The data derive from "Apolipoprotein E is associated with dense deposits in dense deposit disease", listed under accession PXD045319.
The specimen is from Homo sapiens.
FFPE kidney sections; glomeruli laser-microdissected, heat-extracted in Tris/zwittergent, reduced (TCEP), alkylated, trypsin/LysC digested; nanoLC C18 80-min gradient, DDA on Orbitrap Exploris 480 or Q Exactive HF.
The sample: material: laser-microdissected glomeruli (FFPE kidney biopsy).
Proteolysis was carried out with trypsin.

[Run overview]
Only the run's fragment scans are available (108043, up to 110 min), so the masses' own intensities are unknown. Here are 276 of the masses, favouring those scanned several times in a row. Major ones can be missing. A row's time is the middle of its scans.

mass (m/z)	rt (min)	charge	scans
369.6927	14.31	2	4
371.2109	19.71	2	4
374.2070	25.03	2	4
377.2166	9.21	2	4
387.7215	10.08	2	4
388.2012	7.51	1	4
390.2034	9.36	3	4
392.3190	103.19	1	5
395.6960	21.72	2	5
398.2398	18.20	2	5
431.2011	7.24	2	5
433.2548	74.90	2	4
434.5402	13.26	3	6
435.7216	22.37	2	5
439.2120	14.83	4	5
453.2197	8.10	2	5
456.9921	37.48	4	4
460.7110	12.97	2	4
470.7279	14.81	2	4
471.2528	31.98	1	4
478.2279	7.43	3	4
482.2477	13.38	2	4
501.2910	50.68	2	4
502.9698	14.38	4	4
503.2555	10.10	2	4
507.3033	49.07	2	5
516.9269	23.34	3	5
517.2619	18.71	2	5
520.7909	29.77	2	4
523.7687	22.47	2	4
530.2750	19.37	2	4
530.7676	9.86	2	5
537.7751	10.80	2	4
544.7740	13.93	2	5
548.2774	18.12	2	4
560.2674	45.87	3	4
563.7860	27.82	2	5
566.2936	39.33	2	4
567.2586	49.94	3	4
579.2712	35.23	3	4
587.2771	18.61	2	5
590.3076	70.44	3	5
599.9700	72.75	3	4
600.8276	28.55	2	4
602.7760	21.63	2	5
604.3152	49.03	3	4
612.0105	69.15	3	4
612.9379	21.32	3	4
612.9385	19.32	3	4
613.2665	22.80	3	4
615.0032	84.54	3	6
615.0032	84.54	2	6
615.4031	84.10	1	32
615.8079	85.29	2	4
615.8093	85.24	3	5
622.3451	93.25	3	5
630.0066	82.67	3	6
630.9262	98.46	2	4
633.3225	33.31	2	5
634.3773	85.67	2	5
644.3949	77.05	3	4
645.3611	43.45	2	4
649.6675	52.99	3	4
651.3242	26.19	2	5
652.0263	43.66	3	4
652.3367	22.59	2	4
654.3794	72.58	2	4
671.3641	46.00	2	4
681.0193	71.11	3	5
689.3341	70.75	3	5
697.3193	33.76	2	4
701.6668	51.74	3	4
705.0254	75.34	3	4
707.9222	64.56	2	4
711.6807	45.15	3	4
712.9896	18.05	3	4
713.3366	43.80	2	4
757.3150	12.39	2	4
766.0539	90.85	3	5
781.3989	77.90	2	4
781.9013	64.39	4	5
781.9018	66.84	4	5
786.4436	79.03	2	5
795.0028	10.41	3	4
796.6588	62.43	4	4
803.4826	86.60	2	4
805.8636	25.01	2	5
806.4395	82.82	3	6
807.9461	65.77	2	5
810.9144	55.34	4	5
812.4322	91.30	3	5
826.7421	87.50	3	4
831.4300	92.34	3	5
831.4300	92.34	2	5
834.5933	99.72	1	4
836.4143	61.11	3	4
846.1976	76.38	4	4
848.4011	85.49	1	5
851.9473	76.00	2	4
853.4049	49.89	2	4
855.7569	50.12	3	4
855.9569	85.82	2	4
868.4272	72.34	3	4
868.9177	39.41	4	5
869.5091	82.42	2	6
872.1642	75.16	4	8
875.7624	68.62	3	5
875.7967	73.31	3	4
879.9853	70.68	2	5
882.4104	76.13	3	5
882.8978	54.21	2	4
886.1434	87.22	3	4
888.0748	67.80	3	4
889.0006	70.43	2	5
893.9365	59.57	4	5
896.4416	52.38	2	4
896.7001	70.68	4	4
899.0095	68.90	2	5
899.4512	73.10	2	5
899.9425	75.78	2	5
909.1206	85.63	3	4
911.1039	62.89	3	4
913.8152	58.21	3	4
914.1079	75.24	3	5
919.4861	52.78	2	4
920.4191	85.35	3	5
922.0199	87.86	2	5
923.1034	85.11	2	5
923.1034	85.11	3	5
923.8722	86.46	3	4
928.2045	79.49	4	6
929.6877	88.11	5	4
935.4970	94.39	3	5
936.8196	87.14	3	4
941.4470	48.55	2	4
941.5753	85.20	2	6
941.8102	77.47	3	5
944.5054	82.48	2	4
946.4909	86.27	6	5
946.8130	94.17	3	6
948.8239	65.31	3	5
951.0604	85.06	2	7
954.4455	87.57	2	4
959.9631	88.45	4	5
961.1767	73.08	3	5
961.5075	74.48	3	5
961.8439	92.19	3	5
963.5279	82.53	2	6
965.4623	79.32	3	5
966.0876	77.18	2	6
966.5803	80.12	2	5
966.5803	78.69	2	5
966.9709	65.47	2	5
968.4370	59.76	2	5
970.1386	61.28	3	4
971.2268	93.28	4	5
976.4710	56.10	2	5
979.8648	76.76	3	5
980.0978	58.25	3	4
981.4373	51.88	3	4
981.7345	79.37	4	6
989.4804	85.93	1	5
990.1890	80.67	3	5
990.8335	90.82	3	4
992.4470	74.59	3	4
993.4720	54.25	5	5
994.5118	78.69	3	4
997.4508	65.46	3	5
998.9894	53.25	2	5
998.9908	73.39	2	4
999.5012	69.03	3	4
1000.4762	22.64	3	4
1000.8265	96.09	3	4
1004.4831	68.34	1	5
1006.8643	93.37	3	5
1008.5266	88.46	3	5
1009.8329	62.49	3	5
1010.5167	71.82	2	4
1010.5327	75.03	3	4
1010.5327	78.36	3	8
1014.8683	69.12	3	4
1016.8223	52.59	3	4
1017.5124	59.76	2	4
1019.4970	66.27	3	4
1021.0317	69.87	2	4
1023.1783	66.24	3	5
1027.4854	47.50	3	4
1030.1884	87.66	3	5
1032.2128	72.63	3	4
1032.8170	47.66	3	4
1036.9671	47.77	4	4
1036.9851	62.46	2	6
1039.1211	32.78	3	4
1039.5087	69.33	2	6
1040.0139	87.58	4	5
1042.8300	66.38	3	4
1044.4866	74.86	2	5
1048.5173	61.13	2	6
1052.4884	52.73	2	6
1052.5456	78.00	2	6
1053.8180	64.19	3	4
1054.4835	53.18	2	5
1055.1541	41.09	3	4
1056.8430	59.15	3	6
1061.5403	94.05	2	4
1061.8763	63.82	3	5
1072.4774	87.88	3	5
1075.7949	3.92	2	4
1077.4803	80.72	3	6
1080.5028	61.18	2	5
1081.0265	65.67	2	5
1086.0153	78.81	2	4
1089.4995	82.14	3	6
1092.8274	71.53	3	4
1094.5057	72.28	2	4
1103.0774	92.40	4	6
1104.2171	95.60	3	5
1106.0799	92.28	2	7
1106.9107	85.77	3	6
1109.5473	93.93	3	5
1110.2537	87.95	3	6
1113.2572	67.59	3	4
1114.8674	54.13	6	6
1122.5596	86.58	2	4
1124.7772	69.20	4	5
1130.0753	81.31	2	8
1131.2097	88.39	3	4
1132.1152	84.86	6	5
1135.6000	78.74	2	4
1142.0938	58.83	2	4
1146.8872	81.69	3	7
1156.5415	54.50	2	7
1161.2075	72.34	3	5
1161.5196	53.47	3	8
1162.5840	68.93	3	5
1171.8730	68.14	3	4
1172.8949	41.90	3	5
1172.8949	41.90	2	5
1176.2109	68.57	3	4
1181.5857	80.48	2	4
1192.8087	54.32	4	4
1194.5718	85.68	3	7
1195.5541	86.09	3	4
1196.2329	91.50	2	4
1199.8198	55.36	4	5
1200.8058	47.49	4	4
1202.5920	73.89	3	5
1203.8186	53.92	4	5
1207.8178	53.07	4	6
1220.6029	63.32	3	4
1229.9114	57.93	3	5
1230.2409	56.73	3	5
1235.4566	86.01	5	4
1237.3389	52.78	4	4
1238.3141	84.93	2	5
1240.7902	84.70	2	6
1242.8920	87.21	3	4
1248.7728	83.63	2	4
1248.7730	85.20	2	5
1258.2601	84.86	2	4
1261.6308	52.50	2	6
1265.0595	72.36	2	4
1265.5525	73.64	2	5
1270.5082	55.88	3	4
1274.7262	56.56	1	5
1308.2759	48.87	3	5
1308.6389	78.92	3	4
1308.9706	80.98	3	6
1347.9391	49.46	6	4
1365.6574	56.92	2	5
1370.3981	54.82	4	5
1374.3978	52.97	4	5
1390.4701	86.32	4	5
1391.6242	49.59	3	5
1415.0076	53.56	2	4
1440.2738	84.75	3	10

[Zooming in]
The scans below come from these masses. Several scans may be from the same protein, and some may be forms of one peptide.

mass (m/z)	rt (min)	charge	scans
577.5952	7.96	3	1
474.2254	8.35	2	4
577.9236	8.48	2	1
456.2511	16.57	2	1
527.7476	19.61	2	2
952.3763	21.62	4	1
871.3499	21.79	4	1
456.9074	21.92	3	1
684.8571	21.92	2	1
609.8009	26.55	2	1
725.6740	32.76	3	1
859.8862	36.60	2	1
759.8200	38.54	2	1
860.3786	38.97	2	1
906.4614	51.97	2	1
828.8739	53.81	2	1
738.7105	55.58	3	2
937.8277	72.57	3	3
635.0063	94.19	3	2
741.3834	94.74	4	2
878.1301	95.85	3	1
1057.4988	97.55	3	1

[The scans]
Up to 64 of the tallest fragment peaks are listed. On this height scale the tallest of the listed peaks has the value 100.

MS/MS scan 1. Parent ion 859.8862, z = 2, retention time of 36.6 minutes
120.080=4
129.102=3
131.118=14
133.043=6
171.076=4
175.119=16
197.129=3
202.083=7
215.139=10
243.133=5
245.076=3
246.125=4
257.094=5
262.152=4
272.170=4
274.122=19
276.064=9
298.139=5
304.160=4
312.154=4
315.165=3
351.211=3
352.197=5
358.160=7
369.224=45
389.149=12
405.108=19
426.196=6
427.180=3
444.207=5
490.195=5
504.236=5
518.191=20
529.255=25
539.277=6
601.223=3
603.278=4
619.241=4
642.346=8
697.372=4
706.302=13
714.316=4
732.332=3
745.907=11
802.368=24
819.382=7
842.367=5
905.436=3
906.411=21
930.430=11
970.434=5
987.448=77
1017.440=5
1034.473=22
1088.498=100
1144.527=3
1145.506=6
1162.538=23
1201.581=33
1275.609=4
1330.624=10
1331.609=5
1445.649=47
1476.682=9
Potential peptides:
1) LC[+57.0215]DELTGQC[+57.0215]IC[+57.0215]PPR - 0.99
Explained peaks:
133.043,imm. C(cam)
175.119,y(1)
197.129,internal-LT-H2O
215.139,internal-LT
243.133,internal-EL
245.076,internal-DE
246.125,a(2)
272.170,y(2)
274.122,b(2)
276.064,internal-C[+57.0215]D
351.211,y(3)-H2O
352.197,y(3)-NH3
358.160,internal-DEL
369.224,y(3)
389.149,b(3)
405.108,internal-C[+57.0215]DE
490.195,a(4)
518.191,b(4)
529.255,y(4)
714.316,b(6)-H2O
802.368,y(6)
930.430,y(7)
987.448,y(8)
1088.498,y(9)
1201.581,y(10)
1330.624,y(11)
1445.649,y(12)

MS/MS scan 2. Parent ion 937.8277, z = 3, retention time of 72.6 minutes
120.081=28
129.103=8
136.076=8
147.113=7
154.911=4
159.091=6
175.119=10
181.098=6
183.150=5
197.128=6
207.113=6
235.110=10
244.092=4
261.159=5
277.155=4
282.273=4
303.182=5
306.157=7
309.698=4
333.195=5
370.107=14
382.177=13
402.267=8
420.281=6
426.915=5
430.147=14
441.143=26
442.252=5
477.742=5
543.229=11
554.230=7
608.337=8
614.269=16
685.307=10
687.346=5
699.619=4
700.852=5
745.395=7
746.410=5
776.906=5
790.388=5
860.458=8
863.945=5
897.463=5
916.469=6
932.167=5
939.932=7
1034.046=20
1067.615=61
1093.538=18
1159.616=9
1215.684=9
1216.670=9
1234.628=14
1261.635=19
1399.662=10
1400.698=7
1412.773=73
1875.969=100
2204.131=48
Potential peptides: unidentified

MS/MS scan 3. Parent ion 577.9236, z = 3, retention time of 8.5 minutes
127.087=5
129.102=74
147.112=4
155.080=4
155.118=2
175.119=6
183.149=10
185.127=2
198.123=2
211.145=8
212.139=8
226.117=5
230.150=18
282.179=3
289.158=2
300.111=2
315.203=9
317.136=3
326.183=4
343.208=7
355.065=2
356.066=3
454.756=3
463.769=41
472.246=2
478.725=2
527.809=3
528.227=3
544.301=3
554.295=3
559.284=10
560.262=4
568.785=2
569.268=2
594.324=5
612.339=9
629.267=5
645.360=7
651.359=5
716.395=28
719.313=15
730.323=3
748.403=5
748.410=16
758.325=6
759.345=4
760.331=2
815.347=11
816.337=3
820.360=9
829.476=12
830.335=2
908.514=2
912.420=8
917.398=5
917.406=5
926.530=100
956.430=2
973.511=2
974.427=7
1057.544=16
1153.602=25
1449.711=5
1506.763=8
Potential peptides:
1) C[+57.0215]RPNTQ[+0.9840]GPTC[+57.0215]SEPAR - 0.75
2) C[+57.0215]RPN[+0.9840]TQGPTC[+57.0215]SEPAR - 0.20
The fragments leave the site open.
Explained peaks (best match):
175.119,y(1)
300.111,b(2)-NH3
317.136,b(2)
326.183,y(3)-NH3
343.208,y(3)
472.246,y(4)
478.725,y(9)-H2O++
528.227,b(4)
559.284,y(5)
719.313,y(6)
730.323,a(6)
758.325,b(6)
815.347,b(7)
820.360,y(7)
917.406,y(8)
956.430,y(9)-H2O
974.427,y(9)

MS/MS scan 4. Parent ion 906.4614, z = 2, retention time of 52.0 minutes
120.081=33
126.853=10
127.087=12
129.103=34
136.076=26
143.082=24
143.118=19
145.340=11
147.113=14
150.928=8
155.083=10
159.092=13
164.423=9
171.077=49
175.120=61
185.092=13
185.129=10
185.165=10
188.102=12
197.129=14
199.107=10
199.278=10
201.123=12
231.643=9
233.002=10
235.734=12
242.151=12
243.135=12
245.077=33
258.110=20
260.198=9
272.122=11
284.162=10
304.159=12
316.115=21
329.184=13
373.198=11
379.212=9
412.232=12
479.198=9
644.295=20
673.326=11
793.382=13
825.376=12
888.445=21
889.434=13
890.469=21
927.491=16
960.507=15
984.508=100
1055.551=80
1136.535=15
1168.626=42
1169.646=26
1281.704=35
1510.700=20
Potential peptides:
1) DQ[+0.9840]ASQLLAGTEATLGHAK - 0.98
Explained peaks:
129.103,y(1)-H2O
147.113,y(1)
201.123,y(2)-NH3
242.151,internal-LAG
245.077,b(2)
316.115,b(3)
329.184,internal-SQL
379.212,internal-LGHA
412.232,y(4)
644.295,b(6)
927.491,y(9)
984.508,y(10)
1055.551,y(11)
1168.626,y(12)
1281.704,y(13)

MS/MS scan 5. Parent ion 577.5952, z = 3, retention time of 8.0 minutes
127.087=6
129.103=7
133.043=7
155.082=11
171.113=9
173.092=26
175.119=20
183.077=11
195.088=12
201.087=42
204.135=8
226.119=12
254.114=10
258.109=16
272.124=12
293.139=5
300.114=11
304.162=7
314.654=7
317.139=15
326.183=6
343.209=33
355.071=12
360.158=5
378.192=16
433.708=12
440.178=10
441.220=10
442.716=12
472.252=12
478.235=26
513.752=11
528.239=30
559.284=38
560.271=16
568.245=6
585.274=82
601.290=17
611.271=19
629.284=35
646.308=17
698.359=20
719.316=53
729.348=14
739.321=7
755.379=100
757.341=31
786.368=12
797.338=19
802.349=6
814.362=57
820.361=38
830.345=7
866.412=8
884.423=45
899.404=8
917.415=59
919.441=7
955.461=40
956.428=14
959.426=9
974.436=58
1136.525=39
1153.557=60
Potential peptides:
1) C[+57.0215]RPNTQGPTC[+57.0215]SEPAR - 0.99
Explained peaks:
127.087,internal-GP-CO
133.043,a(1)
155.082,internal-GP
175.119,y(1)
300.114,b(2)-NH3
317.139,b(2)
326.183,y(3)-NH3
343.209,y(3)
360.158,y(6)++
472.252,y(4)
528.239,b(4)
559.284,y(5)
601.290,a(5)
611.271,b(5)-H2O
629.284,b(5)
719.316,y(6)
729.348,a(6)
757.341,b(6)
786.368,a(7)
797.338,b(7)-NH3
802.349,y(7)-H2O
814.362,b(7)
820.361,y(7)
899.404,y(8)-H2O
917.415,y(8)
956.428,y(9)-H2O
974.436,y(9)

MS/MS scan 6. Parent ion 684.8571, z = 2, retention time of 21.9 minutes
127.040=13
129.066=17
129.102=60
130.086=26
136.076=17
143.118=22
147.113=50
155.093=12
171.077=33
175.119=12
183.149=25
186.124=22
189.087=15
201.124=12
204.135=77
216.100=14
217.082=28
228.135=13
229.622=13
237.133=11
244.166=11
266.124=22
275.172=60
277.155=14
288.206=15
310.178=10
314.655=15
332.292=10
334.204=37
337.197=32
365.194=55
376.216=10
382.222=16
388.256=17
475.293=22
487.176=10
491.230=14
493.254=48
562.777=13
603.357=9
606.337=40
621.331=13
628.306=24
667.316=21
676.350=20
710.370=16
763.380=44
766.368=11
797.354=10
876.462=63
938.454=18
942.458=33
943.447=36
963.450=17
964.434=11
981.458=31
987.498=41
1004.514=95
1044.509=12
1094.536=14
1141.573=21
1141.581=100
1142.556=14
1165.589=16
Potential peptides:
1) GAVHQLC[+57.0215]QSLAGK - 0.99
Explained peaks:
129.066,b(2)
129.102,y(1)-H2O
130.086,y(1)-NH3
147.113,y(1)
186.124,y(2)-H2O
201.124,internal-SL
204.135,y(2)
216.100,internal-QS
228.135,b(3)
237.133,internal-VH
266.124,internal-HQ
275.172,y(3)
337.197,a(4)
365.194,b(4)
388.256,y(4)
475.293,y(5)
491.230,b(9)++
493.254,b(5)
562.777,y(10)-NH3++
606.337,b(6)
676.350,prec-NH3++
763.380,y(7)
766.368,b(7)
876.462,y(8)
963.450,b(9)-H2O
964.434,b(9)-NH3
981.458,b(9)
987.498,y(9)-NH3
1004.514,y(9)
1094.536,b(10)
1141.581,y(10)
1165.589,b(11)

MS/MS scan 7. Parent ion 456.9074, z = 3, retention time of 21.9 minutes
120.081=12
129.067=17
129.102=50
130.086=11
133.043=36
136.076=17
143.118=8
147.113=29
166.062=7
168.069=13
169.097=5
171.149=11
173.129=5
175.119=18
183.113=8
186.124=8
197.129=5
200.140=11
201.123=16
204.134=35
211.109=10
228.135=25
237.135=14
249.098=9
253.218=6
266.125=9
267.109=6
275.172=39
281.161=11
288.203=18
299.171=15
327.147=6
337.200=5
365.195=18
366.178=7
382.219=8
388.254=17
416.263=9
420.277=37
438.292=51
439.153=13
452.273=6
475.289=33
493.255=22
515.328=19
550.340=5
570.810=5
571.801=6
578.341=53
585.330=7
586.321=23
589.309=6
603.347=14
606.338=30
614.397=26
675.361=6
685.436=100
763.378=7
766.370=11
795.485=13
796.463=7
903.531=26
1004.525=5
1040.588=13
Same neutral mass as scan 6, at another charge and at about the same time. Shared peaks include that scan's b(7), y(1), y(2), y(3), y(4), y(5), y(7) and y(9).
Potential peptides:
1) GAVHQLC[+57.0215]QSLAGK - 0.99
Explained peaks:
129.067,b(2)
129.102,y(1)-H2O
130.086,y(1)-NH3
133.043,imm. C(cam)
147.113,y(1)
186.124,y(2)-H2O
200.140,a(3)
204.134,y(2)
228.135,b(3)
275.172,y(3)
337.200,a(4)
365.195,b(4)
388.254,y(4)
475.289,y(5)
493.255,b(5)
578.341,a(6)
585.330,y(6)-H2O
586.321,y(6)-NH3
589.309,b(6)-NH3
603.347,y(6)
606.338,b(6)
763.378,y(7)
766.370,b(7)
1004.525,y(9)
Probably co-isolated: VQAVVAVAR (2+), giving y(1) 175.119, b(3) 299.171, y(4) 416.263, y(5) 515.328, y(6) 614.397, y(7) 685.436

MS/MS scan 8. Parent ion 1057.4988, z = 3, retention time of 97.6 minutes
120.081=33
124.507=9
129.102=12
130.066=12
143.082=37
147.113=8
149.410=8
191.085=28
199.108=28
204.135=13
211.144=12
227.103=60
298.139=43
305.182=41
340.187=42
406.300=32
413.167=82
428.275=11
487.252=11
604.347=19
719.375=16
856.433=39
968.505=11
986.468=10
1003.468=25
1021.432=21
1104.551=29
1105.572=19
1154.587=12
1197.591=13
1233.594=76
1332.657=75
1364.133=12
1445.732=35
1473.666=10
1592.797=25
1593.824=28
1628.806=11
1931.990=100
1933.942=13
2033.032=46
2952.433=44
Potential peptides:
1) SMPEADFSSWTPLEFLVETFHDWITGK - 0.99
Explained peaks:
120.081,imm. F
129.102,y(1)-H2O
147.113,y(1)
191.085,a(2)
199.108,internal-TP
204.135,y(2)
211.144,internal-PL
227.103,internal-PE
298.139,internal-PEA
305.182,y(3)
340.187,internal-PLE
413.167,internal-PEAD
604.347,y(5)
719.375,y(6)
856.433,y(7)
986.468,y(8)-NH3
1104.551,y(9)
1233.594,y(10)
1332.657,y(11)
1445.732,y(12)
1592.797,y(13)
1931.990,y(16)
2033.032,y(17)
2952.433,y(25)

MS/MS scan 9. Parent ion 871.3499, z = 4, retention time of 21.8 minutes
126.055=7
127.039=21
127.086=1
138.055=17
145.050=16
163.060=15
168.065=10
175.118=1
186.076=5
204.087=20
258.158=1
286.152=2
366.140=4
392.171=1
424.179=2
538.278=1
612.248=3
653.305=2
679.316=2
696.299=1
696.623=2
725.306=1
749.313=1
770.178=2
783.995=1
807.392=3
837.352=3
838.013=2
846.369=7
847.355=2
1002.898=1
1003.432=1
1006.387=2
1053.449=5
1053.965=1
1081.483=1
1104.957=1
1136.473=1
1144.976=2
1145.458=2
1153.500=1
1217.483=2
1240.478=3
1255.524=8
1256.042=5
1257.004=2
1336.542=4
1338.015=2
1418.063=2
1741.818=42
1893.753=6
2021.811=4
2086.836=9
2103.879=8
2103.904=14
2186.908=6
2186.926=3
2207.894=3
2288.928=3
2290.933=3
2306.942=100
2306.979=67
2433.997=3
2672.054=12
Potential peptides:
1) VWQGHAN[+1378.4757]ASFC[+57.0215]PHGYGC[+57.0215]R - 0.90
Explained peaks:
138.055,HexNAc fragment
168.065,HexNAc-2H2O
175.118,y(1)
186.076,HexNAc-H2O
204.087,HexNAc
258.158,a(2)
286.152,b(2)
366.140,HexHexNAc
392.171,y(3)
612.248,y(5)
749.313,y(6)
837.352,y(15)-NH3++
846.369,y(7)
1006.387,y(8)
1081.483,b(10)-NH3
1240.478,y(10)
1255.524,Y2++
1336.542,Y3++
2103.904,Y0
2306.979,Y1

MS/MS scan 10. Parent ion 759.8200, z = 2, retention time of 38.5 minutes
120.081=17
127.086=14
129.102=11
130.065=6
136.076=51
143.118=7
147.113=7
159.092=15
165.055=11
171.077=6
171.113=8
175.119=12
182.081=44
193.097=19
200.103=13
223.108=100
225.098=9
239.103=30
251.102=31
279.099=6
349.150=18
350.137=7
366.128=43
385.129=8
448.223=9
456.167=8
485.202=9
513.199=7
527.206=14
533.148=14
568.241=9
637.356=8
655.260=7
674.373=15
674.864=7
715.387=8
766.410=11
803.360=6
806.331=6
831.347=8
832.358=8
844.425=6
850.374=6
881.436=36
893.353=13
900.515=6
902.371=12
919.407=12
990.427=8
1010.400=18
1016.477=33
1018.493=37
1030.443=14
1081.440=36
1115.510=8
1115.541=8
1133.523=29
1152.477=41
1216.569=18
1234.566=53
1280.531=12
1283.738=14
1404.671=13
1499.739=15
Potential peptides:
1) SYDFISHC[+57.0215]AAQGY - 0.99
Explained peaks:
120.081,imm. F
136.076,imm. Y
182.081,y(1)
200.103,internal-AQ
223.108,a(2)
225.098,internal-SH
239.103,y(2)
251.102,b(2)
279.099,internal-YD
349.150,y(3)-H2O
350.137,y(3)-NH3
366.128,b(3)
385.129,internal-SHC[+57.0215]
456.167,internal-SHC[+57.0215]A
485.202,a(4)
513.199,b(4)
806.331,y(7)
832.358,b(7)-H2O
850.374,b(7)
893.353,y(8)
1010.400,b(8)
1081.440,b(9)
1152.477,b(10)
1280.531,b(11)

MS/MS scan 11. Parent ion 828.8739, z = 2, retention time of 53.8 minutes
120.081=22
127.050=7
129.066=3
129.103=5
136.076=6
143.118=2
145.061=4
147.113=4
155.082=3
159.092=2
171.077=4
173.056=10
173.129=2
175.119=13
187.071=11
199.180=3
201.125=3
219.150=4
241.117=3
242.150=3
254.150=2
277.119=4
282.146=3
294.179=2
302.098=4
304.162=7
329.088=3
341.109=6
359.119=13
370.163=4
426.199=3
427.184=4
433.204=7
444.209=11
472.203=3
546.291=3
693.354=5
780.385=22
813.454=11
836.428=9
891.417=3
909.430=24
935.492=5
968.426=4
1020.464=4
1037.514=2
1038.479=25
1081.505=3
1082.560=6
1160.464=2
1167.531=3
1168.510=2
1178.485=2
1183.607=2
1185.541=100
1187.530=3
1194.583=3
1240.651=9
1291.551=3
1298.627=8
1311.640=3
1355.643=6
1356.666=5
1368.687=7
Potential peptides:
1) GDEGIFEESFIEER - 0.99
Explained peaks:
120.081,imm. F
145.061,a(2)
173.056,b(2)
175.119,y(1)
187.071,internal-EG
277.119,internal-FE
302.098,b(3)
304.162,y(2)
341.109,b(4)-H2O
359.119,b(4)
433.204,y(3)
444.209,a(5)
472.203,b(5)
546.291,y(4)
693.354,y(5)
780.385,y(6)
891.417,y(7)-H2O
909.430,y(7)
1020.464,y(8)-H2O
1038.479,y(8)
1167.531,y(9)-H2O
1168.510,y(9)-NH3
1185.541,y(9)
1298.627,y(10)
1355.643,y(11)
Probably co-isolated: SSRPSMDSEGGSLLLDEDSEVFK (3+), giving y(1) 147.113, y(2) 294.179, y(8) 968.426, y(9) 1081.505, y(10) 1194.583, b(13) 1291.551

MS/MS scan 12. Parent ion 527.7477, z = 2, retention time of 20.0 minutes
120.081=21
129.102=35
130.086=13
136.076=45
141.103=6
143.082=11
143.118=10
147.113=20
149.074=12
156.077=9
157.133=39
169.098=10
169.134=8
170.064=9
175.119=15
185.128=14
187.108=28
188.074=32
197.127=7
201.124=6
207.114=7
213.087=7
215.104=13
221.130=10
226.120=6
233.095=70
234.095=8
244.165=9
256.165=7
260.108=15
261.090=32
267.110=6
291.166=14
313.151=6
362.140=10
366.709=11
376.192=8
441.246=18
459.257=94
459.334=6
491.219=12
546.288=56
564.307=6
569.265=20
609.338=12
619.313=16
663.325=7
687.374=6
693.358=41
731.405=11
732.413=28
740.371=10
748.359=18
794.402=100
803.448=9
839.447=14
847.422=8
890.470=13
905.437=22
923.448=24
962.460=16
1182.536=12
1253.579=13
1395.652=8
Potential peptides:
1) MQ[+0.9840]TFSPAGSK - 0.99
Explained peaks:
120.081,imm. F
129.102,y(1)-H2O
130.086,y(1)-NH3
141.103,internal-PA-CO
147.113,y(1)
169.098,internal-PA
226.120,internal-PAG
233.095,a(2)
261.090,b(2)
291.166,y(3)
313.151,internal-SPAG
362.140,b(3)
441.246,y(5)-H2O
459.257,y(5)
546.288,y(6)
693.358,y(7)
794.402,y(8)
905.437,y(9)-H2O
923.448,y(9)

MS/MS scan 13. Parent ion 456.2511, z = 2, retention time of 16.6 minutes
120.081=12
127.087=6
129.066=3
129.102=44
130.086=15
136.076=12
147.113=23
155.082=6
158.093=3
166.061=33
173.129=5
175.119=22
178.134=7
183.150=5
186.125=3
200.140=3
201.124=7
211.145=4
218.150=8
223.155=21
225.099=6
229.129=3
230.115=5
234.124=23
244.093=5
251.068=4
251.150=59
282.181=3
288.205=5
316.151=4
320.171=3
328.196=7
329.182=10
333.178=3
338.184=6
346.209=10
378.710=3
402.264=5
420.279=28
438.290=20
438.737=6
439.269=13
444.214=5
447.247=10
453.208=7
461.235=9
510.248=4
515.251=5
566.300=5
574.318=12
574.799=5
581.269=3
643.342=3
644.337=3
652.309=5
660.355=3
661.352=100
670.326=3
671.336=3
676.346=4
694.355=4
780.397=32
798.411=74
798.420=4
Potential peptides:
1) LHSLDQAK - 0.99
Explained peaks:
129.102,y(1)-H2O
130.086,y(1)-NH3
147.113,y(1)
200.140,y(2)-H2O
201.124,y(2)-NH3
218.150,y(2)
223.155,a(2)
225.099,internal-HS
244.093,internal-DQ
251.150,b(2)
316.151,internal-SLD
320.171,b(3)-H2O
328.196,y(3)-H2O
329.182,y(3)-NH3
338.184,b(3)
346.209,y(3)
444.214,y(4)-NH3
447.247,prec-H2O++
453.208,internal-HSLD
461.235,y(4)
566.300,b(5)
574.318,y(5)
643.342,y(6)-H2O
661.352,y(6)
676.346,b(6)-H2O
694.355,b(6)
780.397,y(7)-H2O
798.411,y(7)

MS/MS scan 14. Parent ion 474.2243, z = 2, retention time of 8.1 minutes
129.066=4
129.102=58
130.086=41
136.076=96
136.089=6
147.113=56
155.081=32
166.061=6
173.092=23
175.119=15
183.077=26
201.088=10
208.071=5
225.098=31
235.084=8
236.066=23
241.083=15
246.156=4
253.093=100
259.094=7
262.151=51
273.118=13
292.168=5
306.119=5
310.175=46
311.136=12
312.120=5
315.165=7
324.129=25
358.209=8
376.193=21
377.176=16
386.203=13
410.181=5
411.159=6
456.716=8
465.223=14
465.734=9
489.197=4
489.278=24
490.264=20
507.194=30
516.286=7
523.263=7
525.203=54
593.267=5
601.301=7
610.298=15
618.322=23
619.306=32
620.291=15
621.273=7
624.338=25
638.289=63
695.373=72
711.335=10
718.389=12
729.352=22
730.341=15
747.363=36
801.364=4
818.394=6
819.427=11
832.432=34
Potential peptides:
1) EAQELN[+0.9840]SR - 0.95
Explained peaks:
173.092,a(2)
175.119,y(1)
183.077,b(2)-H2O
201.088,b(2)
262.151,y(2)
311.136,b(3)-H2O
312.120,b(3)-NH3
377.176,y(3)
465.223,prec-H2O++
490.264,y(4)
601.301,y(5)-H2O
619.306,y(5)
729.352,y(6)-H2O
730.341,y(6)-NH3
747.363,y(6)
801.364,y(7)-NH3
818.394,y(7)

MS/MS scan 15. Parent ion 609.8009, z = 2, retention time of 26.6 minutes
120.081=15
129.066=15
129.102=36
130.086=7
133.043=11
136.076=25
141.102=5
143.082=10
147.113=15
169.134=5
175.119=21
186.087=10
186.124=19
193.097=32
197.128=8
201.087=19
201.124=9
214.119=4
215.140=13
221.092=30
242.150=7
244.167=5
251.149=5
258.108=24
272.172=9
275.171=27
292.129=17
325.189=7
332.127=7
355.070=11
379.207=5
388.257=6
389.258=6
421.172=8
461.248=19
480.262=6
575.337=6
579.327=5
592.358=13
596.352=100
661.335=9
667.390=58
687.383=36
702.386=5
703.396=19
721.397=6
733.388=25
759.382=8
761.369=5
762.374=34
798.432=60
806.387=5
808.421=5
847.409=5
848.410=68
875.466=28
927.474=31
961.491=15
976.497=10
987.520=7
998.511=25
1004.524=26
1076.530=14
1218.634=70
Potential peptides:
1) GYAQ[+0.9840]MAPVQPR - 0.99
Explained peaks:
136.076,imm. Y
175.119,y(1)
193.097,a(2)
221.092,b(2)
272.172,y(2)
292.129,b(3)
325.189,internal-PVQ
332.127,internal-AQ[+0.9840]M
421.172,b(4)
579.327,y(5)-NH3
596.352,y(5)
667.390,y(6)
798.432,y(7)
927.474,y(8)
998.511,y(9)

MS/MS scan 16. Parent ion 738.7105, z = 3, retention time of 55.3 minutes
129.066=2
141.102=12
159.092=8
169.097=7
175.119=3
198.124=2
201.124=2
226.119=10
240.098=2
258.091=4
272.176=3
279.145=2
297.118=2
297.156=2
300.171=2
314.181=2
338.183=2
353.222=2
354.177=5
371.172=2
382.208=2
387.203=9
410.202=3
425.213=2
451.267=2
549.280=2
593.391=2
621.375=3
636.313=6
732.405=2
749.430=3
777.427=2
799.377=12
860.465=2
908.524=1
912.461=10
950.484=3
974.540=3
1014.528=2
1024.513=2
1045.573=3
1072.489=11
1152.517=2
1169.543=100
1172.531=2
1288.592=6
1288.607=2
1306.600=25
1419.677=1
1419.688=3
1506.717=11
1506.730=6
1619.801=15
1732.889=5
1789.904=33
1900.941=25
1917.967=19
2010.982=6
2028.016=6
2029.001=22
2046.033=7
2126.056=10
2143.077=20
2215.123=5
Potential peptides:
1) APQQGLLSLHPC[+57.0215]LYSTLC[+57.0215]R - 0.99
Explained peaks:
141.102,a(2)
169.097,b(2)
175.119,y(1)
198.124,internal-PQ-CO
201.124,internal-LS
226.119,internal-PQ
258.091,internal-PC[+57.0215]
279.145,b(3)-H2O
297.156,b(3)
338.183,internal-SLH
354.177,internal-PQQ
371.172,internal-PC[+57.0215]L
425.213,b(4)
451.267,internal-LSLH
549.280,y(4)
636.313,y(5)
777.427,b(8)-H2O
799.377,y(6)
908.524,b(9)
912.461,y(7)
950.484,y(16)-H2O++
1045.573,b(10)
1072.489,y(8)
1152.517,y(9)-NH3
1169.543,y(9)
1288.592,y(10)-H2O
1306.600,y(10)
1419.688,y(11)
1506.717,y(12)
1619.801,y(13)
1732.889,y(14)
1789.904,y(15)
1900.941,y(16)-NH3
1917.967,y(16)
2028.016,y(17)-H2O
2029.001,y(17)-NH3
2046.033,y(17)
2126.056,y(18)-NH3
2143.077,y(18)

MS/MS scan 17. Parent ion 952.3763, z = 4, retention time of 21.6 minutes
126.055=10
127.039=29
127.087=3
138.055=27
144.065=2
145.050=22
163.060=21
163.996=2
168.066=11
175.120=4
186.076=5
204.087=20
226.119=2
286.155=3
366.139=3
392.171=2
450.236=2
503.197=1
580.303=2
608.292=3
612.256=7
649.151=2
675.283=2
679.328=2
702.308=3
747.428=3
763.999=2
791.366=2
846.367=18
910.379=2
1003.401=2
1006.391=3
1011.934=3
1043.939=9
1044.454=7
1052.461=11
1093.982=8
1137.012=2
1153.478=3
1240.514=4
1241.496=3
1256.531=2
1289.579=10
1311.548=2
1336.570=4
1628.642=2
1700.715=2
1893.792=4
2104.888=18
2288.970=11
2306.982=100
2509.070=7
Potential peptides:
1) VWQGHAN[+1702.5813]ASFC[+57.0215]PHGYGC[+57.0215]R - 0.90
Explained peaks:
138.055,HexNAc fragment
144.065,HexNAc fragment
168.066,HexNAc-2H2O
175.120,y(1)
186.076,HexNAc-H2O
204.087,HexNAc
286.155,b(2)
366.139,HexHexNAc
392.171,y(3)
580.303,a(5)
608.292,b(5)
612.256,y(5)
679.328,b(6)
846.367,y(7)
1006.391,y(8)
1052.461,Y0++
1153.478,y(9)
1240.514,y(10)
1241.496,b(11)-NH3
1311.548,y(11)
1336.570,Y3++
2306.982,Y1

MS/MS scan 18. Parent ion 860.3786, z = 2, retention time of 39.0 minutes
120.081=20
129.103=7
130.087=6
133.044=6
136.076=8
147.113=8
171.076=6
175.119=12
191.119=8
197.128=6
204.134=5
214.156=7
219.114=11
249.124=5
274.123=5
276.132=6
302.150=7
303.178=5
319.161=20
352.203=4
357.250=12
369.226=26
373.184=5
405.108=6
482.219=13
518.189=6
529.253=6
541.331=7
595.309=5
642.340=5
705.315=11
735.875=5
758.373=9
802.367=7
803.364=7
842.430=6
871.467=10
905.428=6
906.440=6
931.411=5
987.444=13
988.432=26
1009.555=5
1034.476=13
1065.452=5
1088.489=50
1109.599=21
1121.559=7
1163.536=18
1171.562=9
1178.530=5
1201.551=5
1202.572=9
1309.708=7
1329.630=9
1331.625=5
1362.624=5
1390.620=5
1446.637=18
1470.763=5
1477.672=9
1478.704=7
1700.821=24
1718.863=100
Relative to scan 1, the neutral mass is about 0.98 Da heavier. The peaks in common include scan 1's b(2), b(4), y(1), y(3), y(4) and y(6). Shifted by that mass: that scan's y(7) to 931.411, y(8) to 988.432, y(10) to 1202.572, y(11) to 1331.625, y(12) to 1446.637.
Potential peptides:
1) LC[+57.0215]DELTGQ[+0.9840]C[+57.0215]IC[+57.0215]PPR - 0.90
Explained peaks:
133.044,imm. C(cam)
175.119,y(1)
274.123,b(2)
352.203,y(3)-NH3
369.226,y(3)
518.189,b(4)
529.253,y(4)
642.340,y(5)
802.367,y(6)
931.411,y(7)
988.432,y(8)
1202.572,y(10)
1331.625,y(11)
1446.637,y(12)

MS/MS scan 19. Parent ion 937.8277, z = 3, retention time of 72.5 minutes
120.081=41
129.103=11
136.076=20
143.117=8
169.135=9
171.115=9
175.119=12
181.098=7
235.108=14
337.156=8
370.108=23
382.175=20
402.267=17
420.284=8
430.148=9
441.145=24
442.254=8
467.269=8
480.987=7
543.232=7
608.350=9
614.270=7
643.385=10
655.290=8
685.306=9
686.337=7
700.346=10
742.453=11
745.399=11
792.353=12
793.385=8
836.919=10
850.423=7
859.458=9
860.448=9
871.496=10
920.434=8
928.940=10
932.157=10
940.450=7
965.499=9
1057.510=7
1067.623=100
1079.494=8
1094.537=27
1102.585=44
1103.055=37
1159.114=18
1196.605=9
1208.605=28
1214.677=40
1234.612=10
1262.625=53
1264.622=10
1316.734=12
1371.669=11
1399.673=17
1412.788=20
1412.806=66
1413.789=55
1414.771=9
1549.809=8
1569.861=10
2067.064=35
Potential peptides:
1) YAFLLHGYQ[+0.9840]PAHPTFPVEVLINAGR - 0.98
Explained peaks:
120.081,imm. F
136.076,imm. Y
175.119,y(1)
235.108,b(2)
382.175,b(3)
608.350,b(5)
643.385,y(6)
700.346,b(12)++
742.453,y(7)
745.399,b(6)
859.458,y(16)++
871.496,y(8)
932.157,prec-NH3+++
965.499,b(8)
1067.623,y(10)
1094.537,b(9)
1102.585,y(20)++
1159.114,y(21)++
1214.677,y(11)
1262.625,b(11)
1399.673,b(12)
1412.788,y(13)
2067.064,y(19)

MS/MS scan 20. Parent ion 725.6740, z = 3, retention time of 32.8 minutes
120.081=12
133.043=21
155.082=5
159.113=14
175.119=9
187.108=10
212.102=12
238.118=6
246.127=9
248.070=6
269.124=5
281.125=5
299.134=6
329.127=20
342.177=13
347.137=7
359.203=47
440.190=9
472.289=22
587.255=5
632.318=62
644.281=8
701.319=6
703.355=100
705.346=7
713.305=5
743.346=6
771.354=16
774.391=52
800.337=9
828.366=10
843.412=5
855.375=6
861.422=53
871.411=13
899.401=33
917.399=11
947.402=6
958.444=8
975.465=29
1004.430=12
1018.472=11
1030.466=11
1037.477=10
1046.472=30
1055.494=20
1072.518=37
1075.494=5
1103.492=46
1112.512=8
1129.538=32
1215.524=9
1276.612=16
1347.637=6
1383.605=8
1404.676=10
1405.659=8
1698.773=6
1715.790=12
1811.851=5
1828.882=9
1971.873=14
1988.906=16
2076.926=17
Potential peptides:
1) VSC[+57.0215]ISSHGAFGPNSAAC[+57.0215]LPSR - 0.99
Explained peaks:
120.081,imm. F
133.043,imm. C(cam)
155.082,internal-GP
159.113,a(2)
175.119,y(1)
187.108,b(2)
212.102,internal-PN
248.070,internal-SC[+57.0215]
269.124,internal-GPN
281.125,internal-PNS-H2O
299.134,internal-PNS
329.127,b(3)-H2O
342.177,y(3)-NH3
347.137,b(3)
359.203,y(3)
472.289,y(4)
632.318,y(5)
701.319,b(14)++
703.355,y(6)
774.391,y(7)
828.366,b(8)
843.412,y(8)-H2O
861.422,y(8)
871.411,a(9)
899.401,b(9)
958.444,y(9)-NH3
975.465,y(9)
1018.472,a(10)
1046.472,b(10)
1055.494,y(10)-NH3
1072.518,y(10)
1075.494,a(11)
1103.492,b(11)
1112.512,y(11)-NH3
1129.538,y(11)
1276.612,y(12)
1347.637,y(13)
1383.605,b(14)-H2O
1404.676,y(14)
1698.773,y(17)-NH3
1715.790,y(17)
1811.851,y(18)-NH3
1828.882,y(18)
1971.873,y(19)-NH3
1988.906,y(19)

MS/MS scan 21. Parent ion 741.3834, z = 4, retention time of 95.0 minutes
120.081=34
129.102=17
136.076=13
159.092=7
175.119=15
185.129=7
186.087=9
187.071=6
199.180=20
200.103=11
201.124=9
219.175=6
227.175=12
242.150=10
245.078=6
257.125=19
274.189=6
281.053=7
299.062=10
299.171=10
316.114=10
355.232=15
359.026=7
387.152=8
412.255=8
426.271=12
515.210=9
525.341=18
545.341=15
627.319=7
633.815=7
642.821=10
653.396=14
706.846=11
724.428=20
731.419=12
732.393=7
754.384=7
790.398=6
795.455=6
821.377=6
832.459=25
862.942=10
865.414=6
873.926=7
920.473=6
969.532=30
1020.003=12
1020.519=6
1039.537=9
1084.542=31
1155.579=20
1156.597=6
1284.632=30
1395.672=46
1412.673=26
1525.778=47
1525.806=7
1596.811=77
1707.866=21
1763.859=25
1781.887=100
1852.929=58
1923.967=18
Potential peptides:
1) ILQAVQAAEDAAGQALQQ[+0.9840]ADHTWATVVR - 0.99
Explained peaks:
159.092,imm. W
175.119,y(1)
185.129,internal-AL
186.087,internal-GQ
187.071,internal-DA
199.180,a(2)
200.103,internal-QA
201.124,internal-TV
227.175,b(2)
242.150,internal-LQ
245.078,internal-ED
257.125,internal-AGQ
274.189,y(2)
299.171,internal-QAV
316.114,internal-AED
355.232,b(3)
387.152,internal-AAED
412.255,internal-LQAV
426.271,b(4)
525.341,b(5)
545.341,y(5)
633.815,y(11)-H2O++
642.821,y(11)++
653.396,b(6)
706.846,y(12)++
724.428,b(7)
731.419,y(6)
754.384,y(13)-H2O++
790.398,y(14)-NH3++
832.459,y(7)
862.942,y(15)++
969.532,y(8)
1020.003,y(19)++
1039.537,b(10)
1084.542,y(9)
1155.579,y(10)
1284.632,y(11)
1395.672,y(12)-NH3
1412.673,y(12)
1525.778,y(13)
1596.811,y(14)
1707.866,y(15)-NH3
1763.859,y(16)-H2O
1781.887,y(16)
1852.929,y(17)
1923.967,y(18)

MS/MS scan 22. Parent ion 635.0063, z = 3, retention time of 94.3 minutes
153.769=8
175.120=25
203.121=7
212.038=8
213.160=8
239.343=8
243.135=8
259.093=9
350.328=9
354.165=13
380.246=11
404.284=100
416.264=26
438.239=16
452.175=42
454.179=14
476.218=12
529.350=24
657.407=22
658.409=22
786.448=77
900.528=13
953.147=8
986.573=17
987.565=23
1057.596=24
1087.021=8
Potential peptides:
1) EELMMVLASLEQLQIR - 0.99
Explained peaks:
175.120,y(1)
213.160,internal-VL
243.135,internal-EL
259.093,b(2)
354.165,b(3)-H2O
416.264,y(3)
529.350,y(4)
657.407,y(5)
786.448,y(6)
986.573,y(8)
1057.596,y(9)

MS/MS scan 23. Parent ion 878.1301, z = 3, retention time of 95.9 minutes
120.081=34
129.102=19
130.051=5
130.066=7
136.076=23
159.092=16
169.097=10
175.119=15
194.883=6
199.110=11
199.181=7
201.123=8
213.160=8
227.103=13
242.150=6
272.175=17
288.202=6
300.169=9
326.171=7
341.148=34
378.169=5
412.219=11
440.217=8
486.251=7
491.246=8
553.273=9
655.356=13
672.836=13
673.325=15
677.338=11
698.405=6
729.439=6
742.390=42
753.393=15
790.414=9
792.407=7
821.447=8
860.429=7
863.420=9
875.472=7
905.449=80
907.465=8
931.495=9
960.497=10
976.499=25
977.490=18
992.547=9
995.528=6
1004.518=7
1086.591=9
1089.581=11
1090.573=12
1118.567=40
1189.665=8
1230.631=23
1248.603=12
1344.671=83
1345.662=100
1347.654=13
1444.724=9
Potential peptides:
1) WLWLDYVLVVPENVYSFGYLR isolated at M+1 - 0.99
Explained peaks:
120.081,imm. F
136.076,imm. Y
159.092,imm. W
175.119,y(1)
199.110,internal-PE-CO
213.160,internal-VL
227.103,internal-PE
272.175,a(2)
288.202,y(2)
300.169,b(2)
326.171,internal-VPE
341.148,internal-PEN
378.169,internal-DYV
440.217,internal-VPEN
486.251,b(3)
655.356,y(5)
672.836,y(11)++
742.390,y(6)
905.449,y(7)
976.499,b(7)
1004.518,y(8)
1089.581,b(8)
1118.567,y(9)
1344.671,y(11)

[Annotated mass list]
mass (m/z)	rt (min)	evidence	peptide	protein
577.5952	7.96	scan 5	C[+57.0215]RPNTQGPTC[+57.0215]SEPAR	LAMA5
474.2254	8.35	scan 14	EAQELN[+0.9840]SR	LAMA5
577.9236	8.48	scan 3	C[+57.0215]RPNTQ[+0.9840]GPTC[+57.0215]SEPAR (site uncertain)	LAMA5
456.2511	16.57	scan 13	LHSLDQAK	LAMA5
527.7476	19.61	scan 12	MQ[+0.9840]TFSPAGSK	LAMA5
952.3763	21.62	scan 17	VWQGHAN[+1702.5813]ASFC[+57.0215]PHGYGC[+57.0215]R	LAMA5
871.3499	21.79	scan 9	VWQGHAN[+1378.4757]ASFC[+57.0215]PHGYGC[+57.0215]R	LAMA5
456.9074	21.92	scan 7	GAVHQLC[+57.0215]QSLAGK	QDPR
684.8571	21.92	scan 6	GAVHQLC[+57.0215]QSLAGK	QDPR
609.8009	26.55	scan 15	GYAQ[+0.9840]MAPVQPR	LAMA5
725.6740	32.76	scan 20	VSC[+57.0215]ISSHGAFGPNSAAC[+57.0215]LPSR	LAMA5
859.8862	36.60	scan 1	LC[+57.0215]DELTGQC[+57.0215]IC[+57.0215]PPR	LAMA5
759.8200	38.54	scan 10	SYDFISHC[+57.0215]AAQGY	LAMA5
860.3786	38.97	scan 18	LC[+57.0215]DELTGQ[+0.9840]C[+57.0215]IC[+57.0215]PPR	LAMA5
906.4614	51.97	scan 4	DQ[+0.9840]ASQLLAGTEATLGHAK	LAMA5
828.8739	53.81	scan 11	GDEGIFEESFIEER	SNX12
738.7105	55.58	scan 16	APQQGLLSLHPC[+57.0215]LYSTLC[+57.0215]R	LAMA5
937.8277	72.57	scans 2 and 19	YAFLLHGYQ[+0.9840]PAHPTFPVEVLINAGR	LAMA5
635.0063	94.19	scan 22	EELMMVLASLEQLQIR	LAMA5
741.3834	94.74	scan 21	ILQAVQAAEDAAGQALQQ[+0.9840]ADHTWATVVR	LAMA5
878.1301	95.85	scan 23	WLWLDYVLVVPENVYSFGYLR isolated at M+1	LAMA5
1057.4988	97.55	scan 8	SMPEADFSSWTPLEFLVETFHDWITGK	QDPR

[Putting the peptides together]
- Scans 1, 3, 4, 5, 9, 10, 12, 13, 14, 15, 16, 17, 18, 19, 20, 21, 22 and 23: 15 peptides of Laminin subunit alpha-5 (LAMA5, O15230). These scans cover residues 850-864, 905-915, 1134-1152, 1204-1224, 1299-1341, 1370-1390, 1397-1409, 1490-1503, 1781-1796, 2259-2276, 2397-2404, 2444-2451, 2472-2481 and 2528-2555 of its 3695 residues.
- Scans 6, 7 and 8: 2 peptides of Dihydropteridine reductase (QDPR, P09417). These scans cover residues 155-167 and 193-219 of its 244 residues.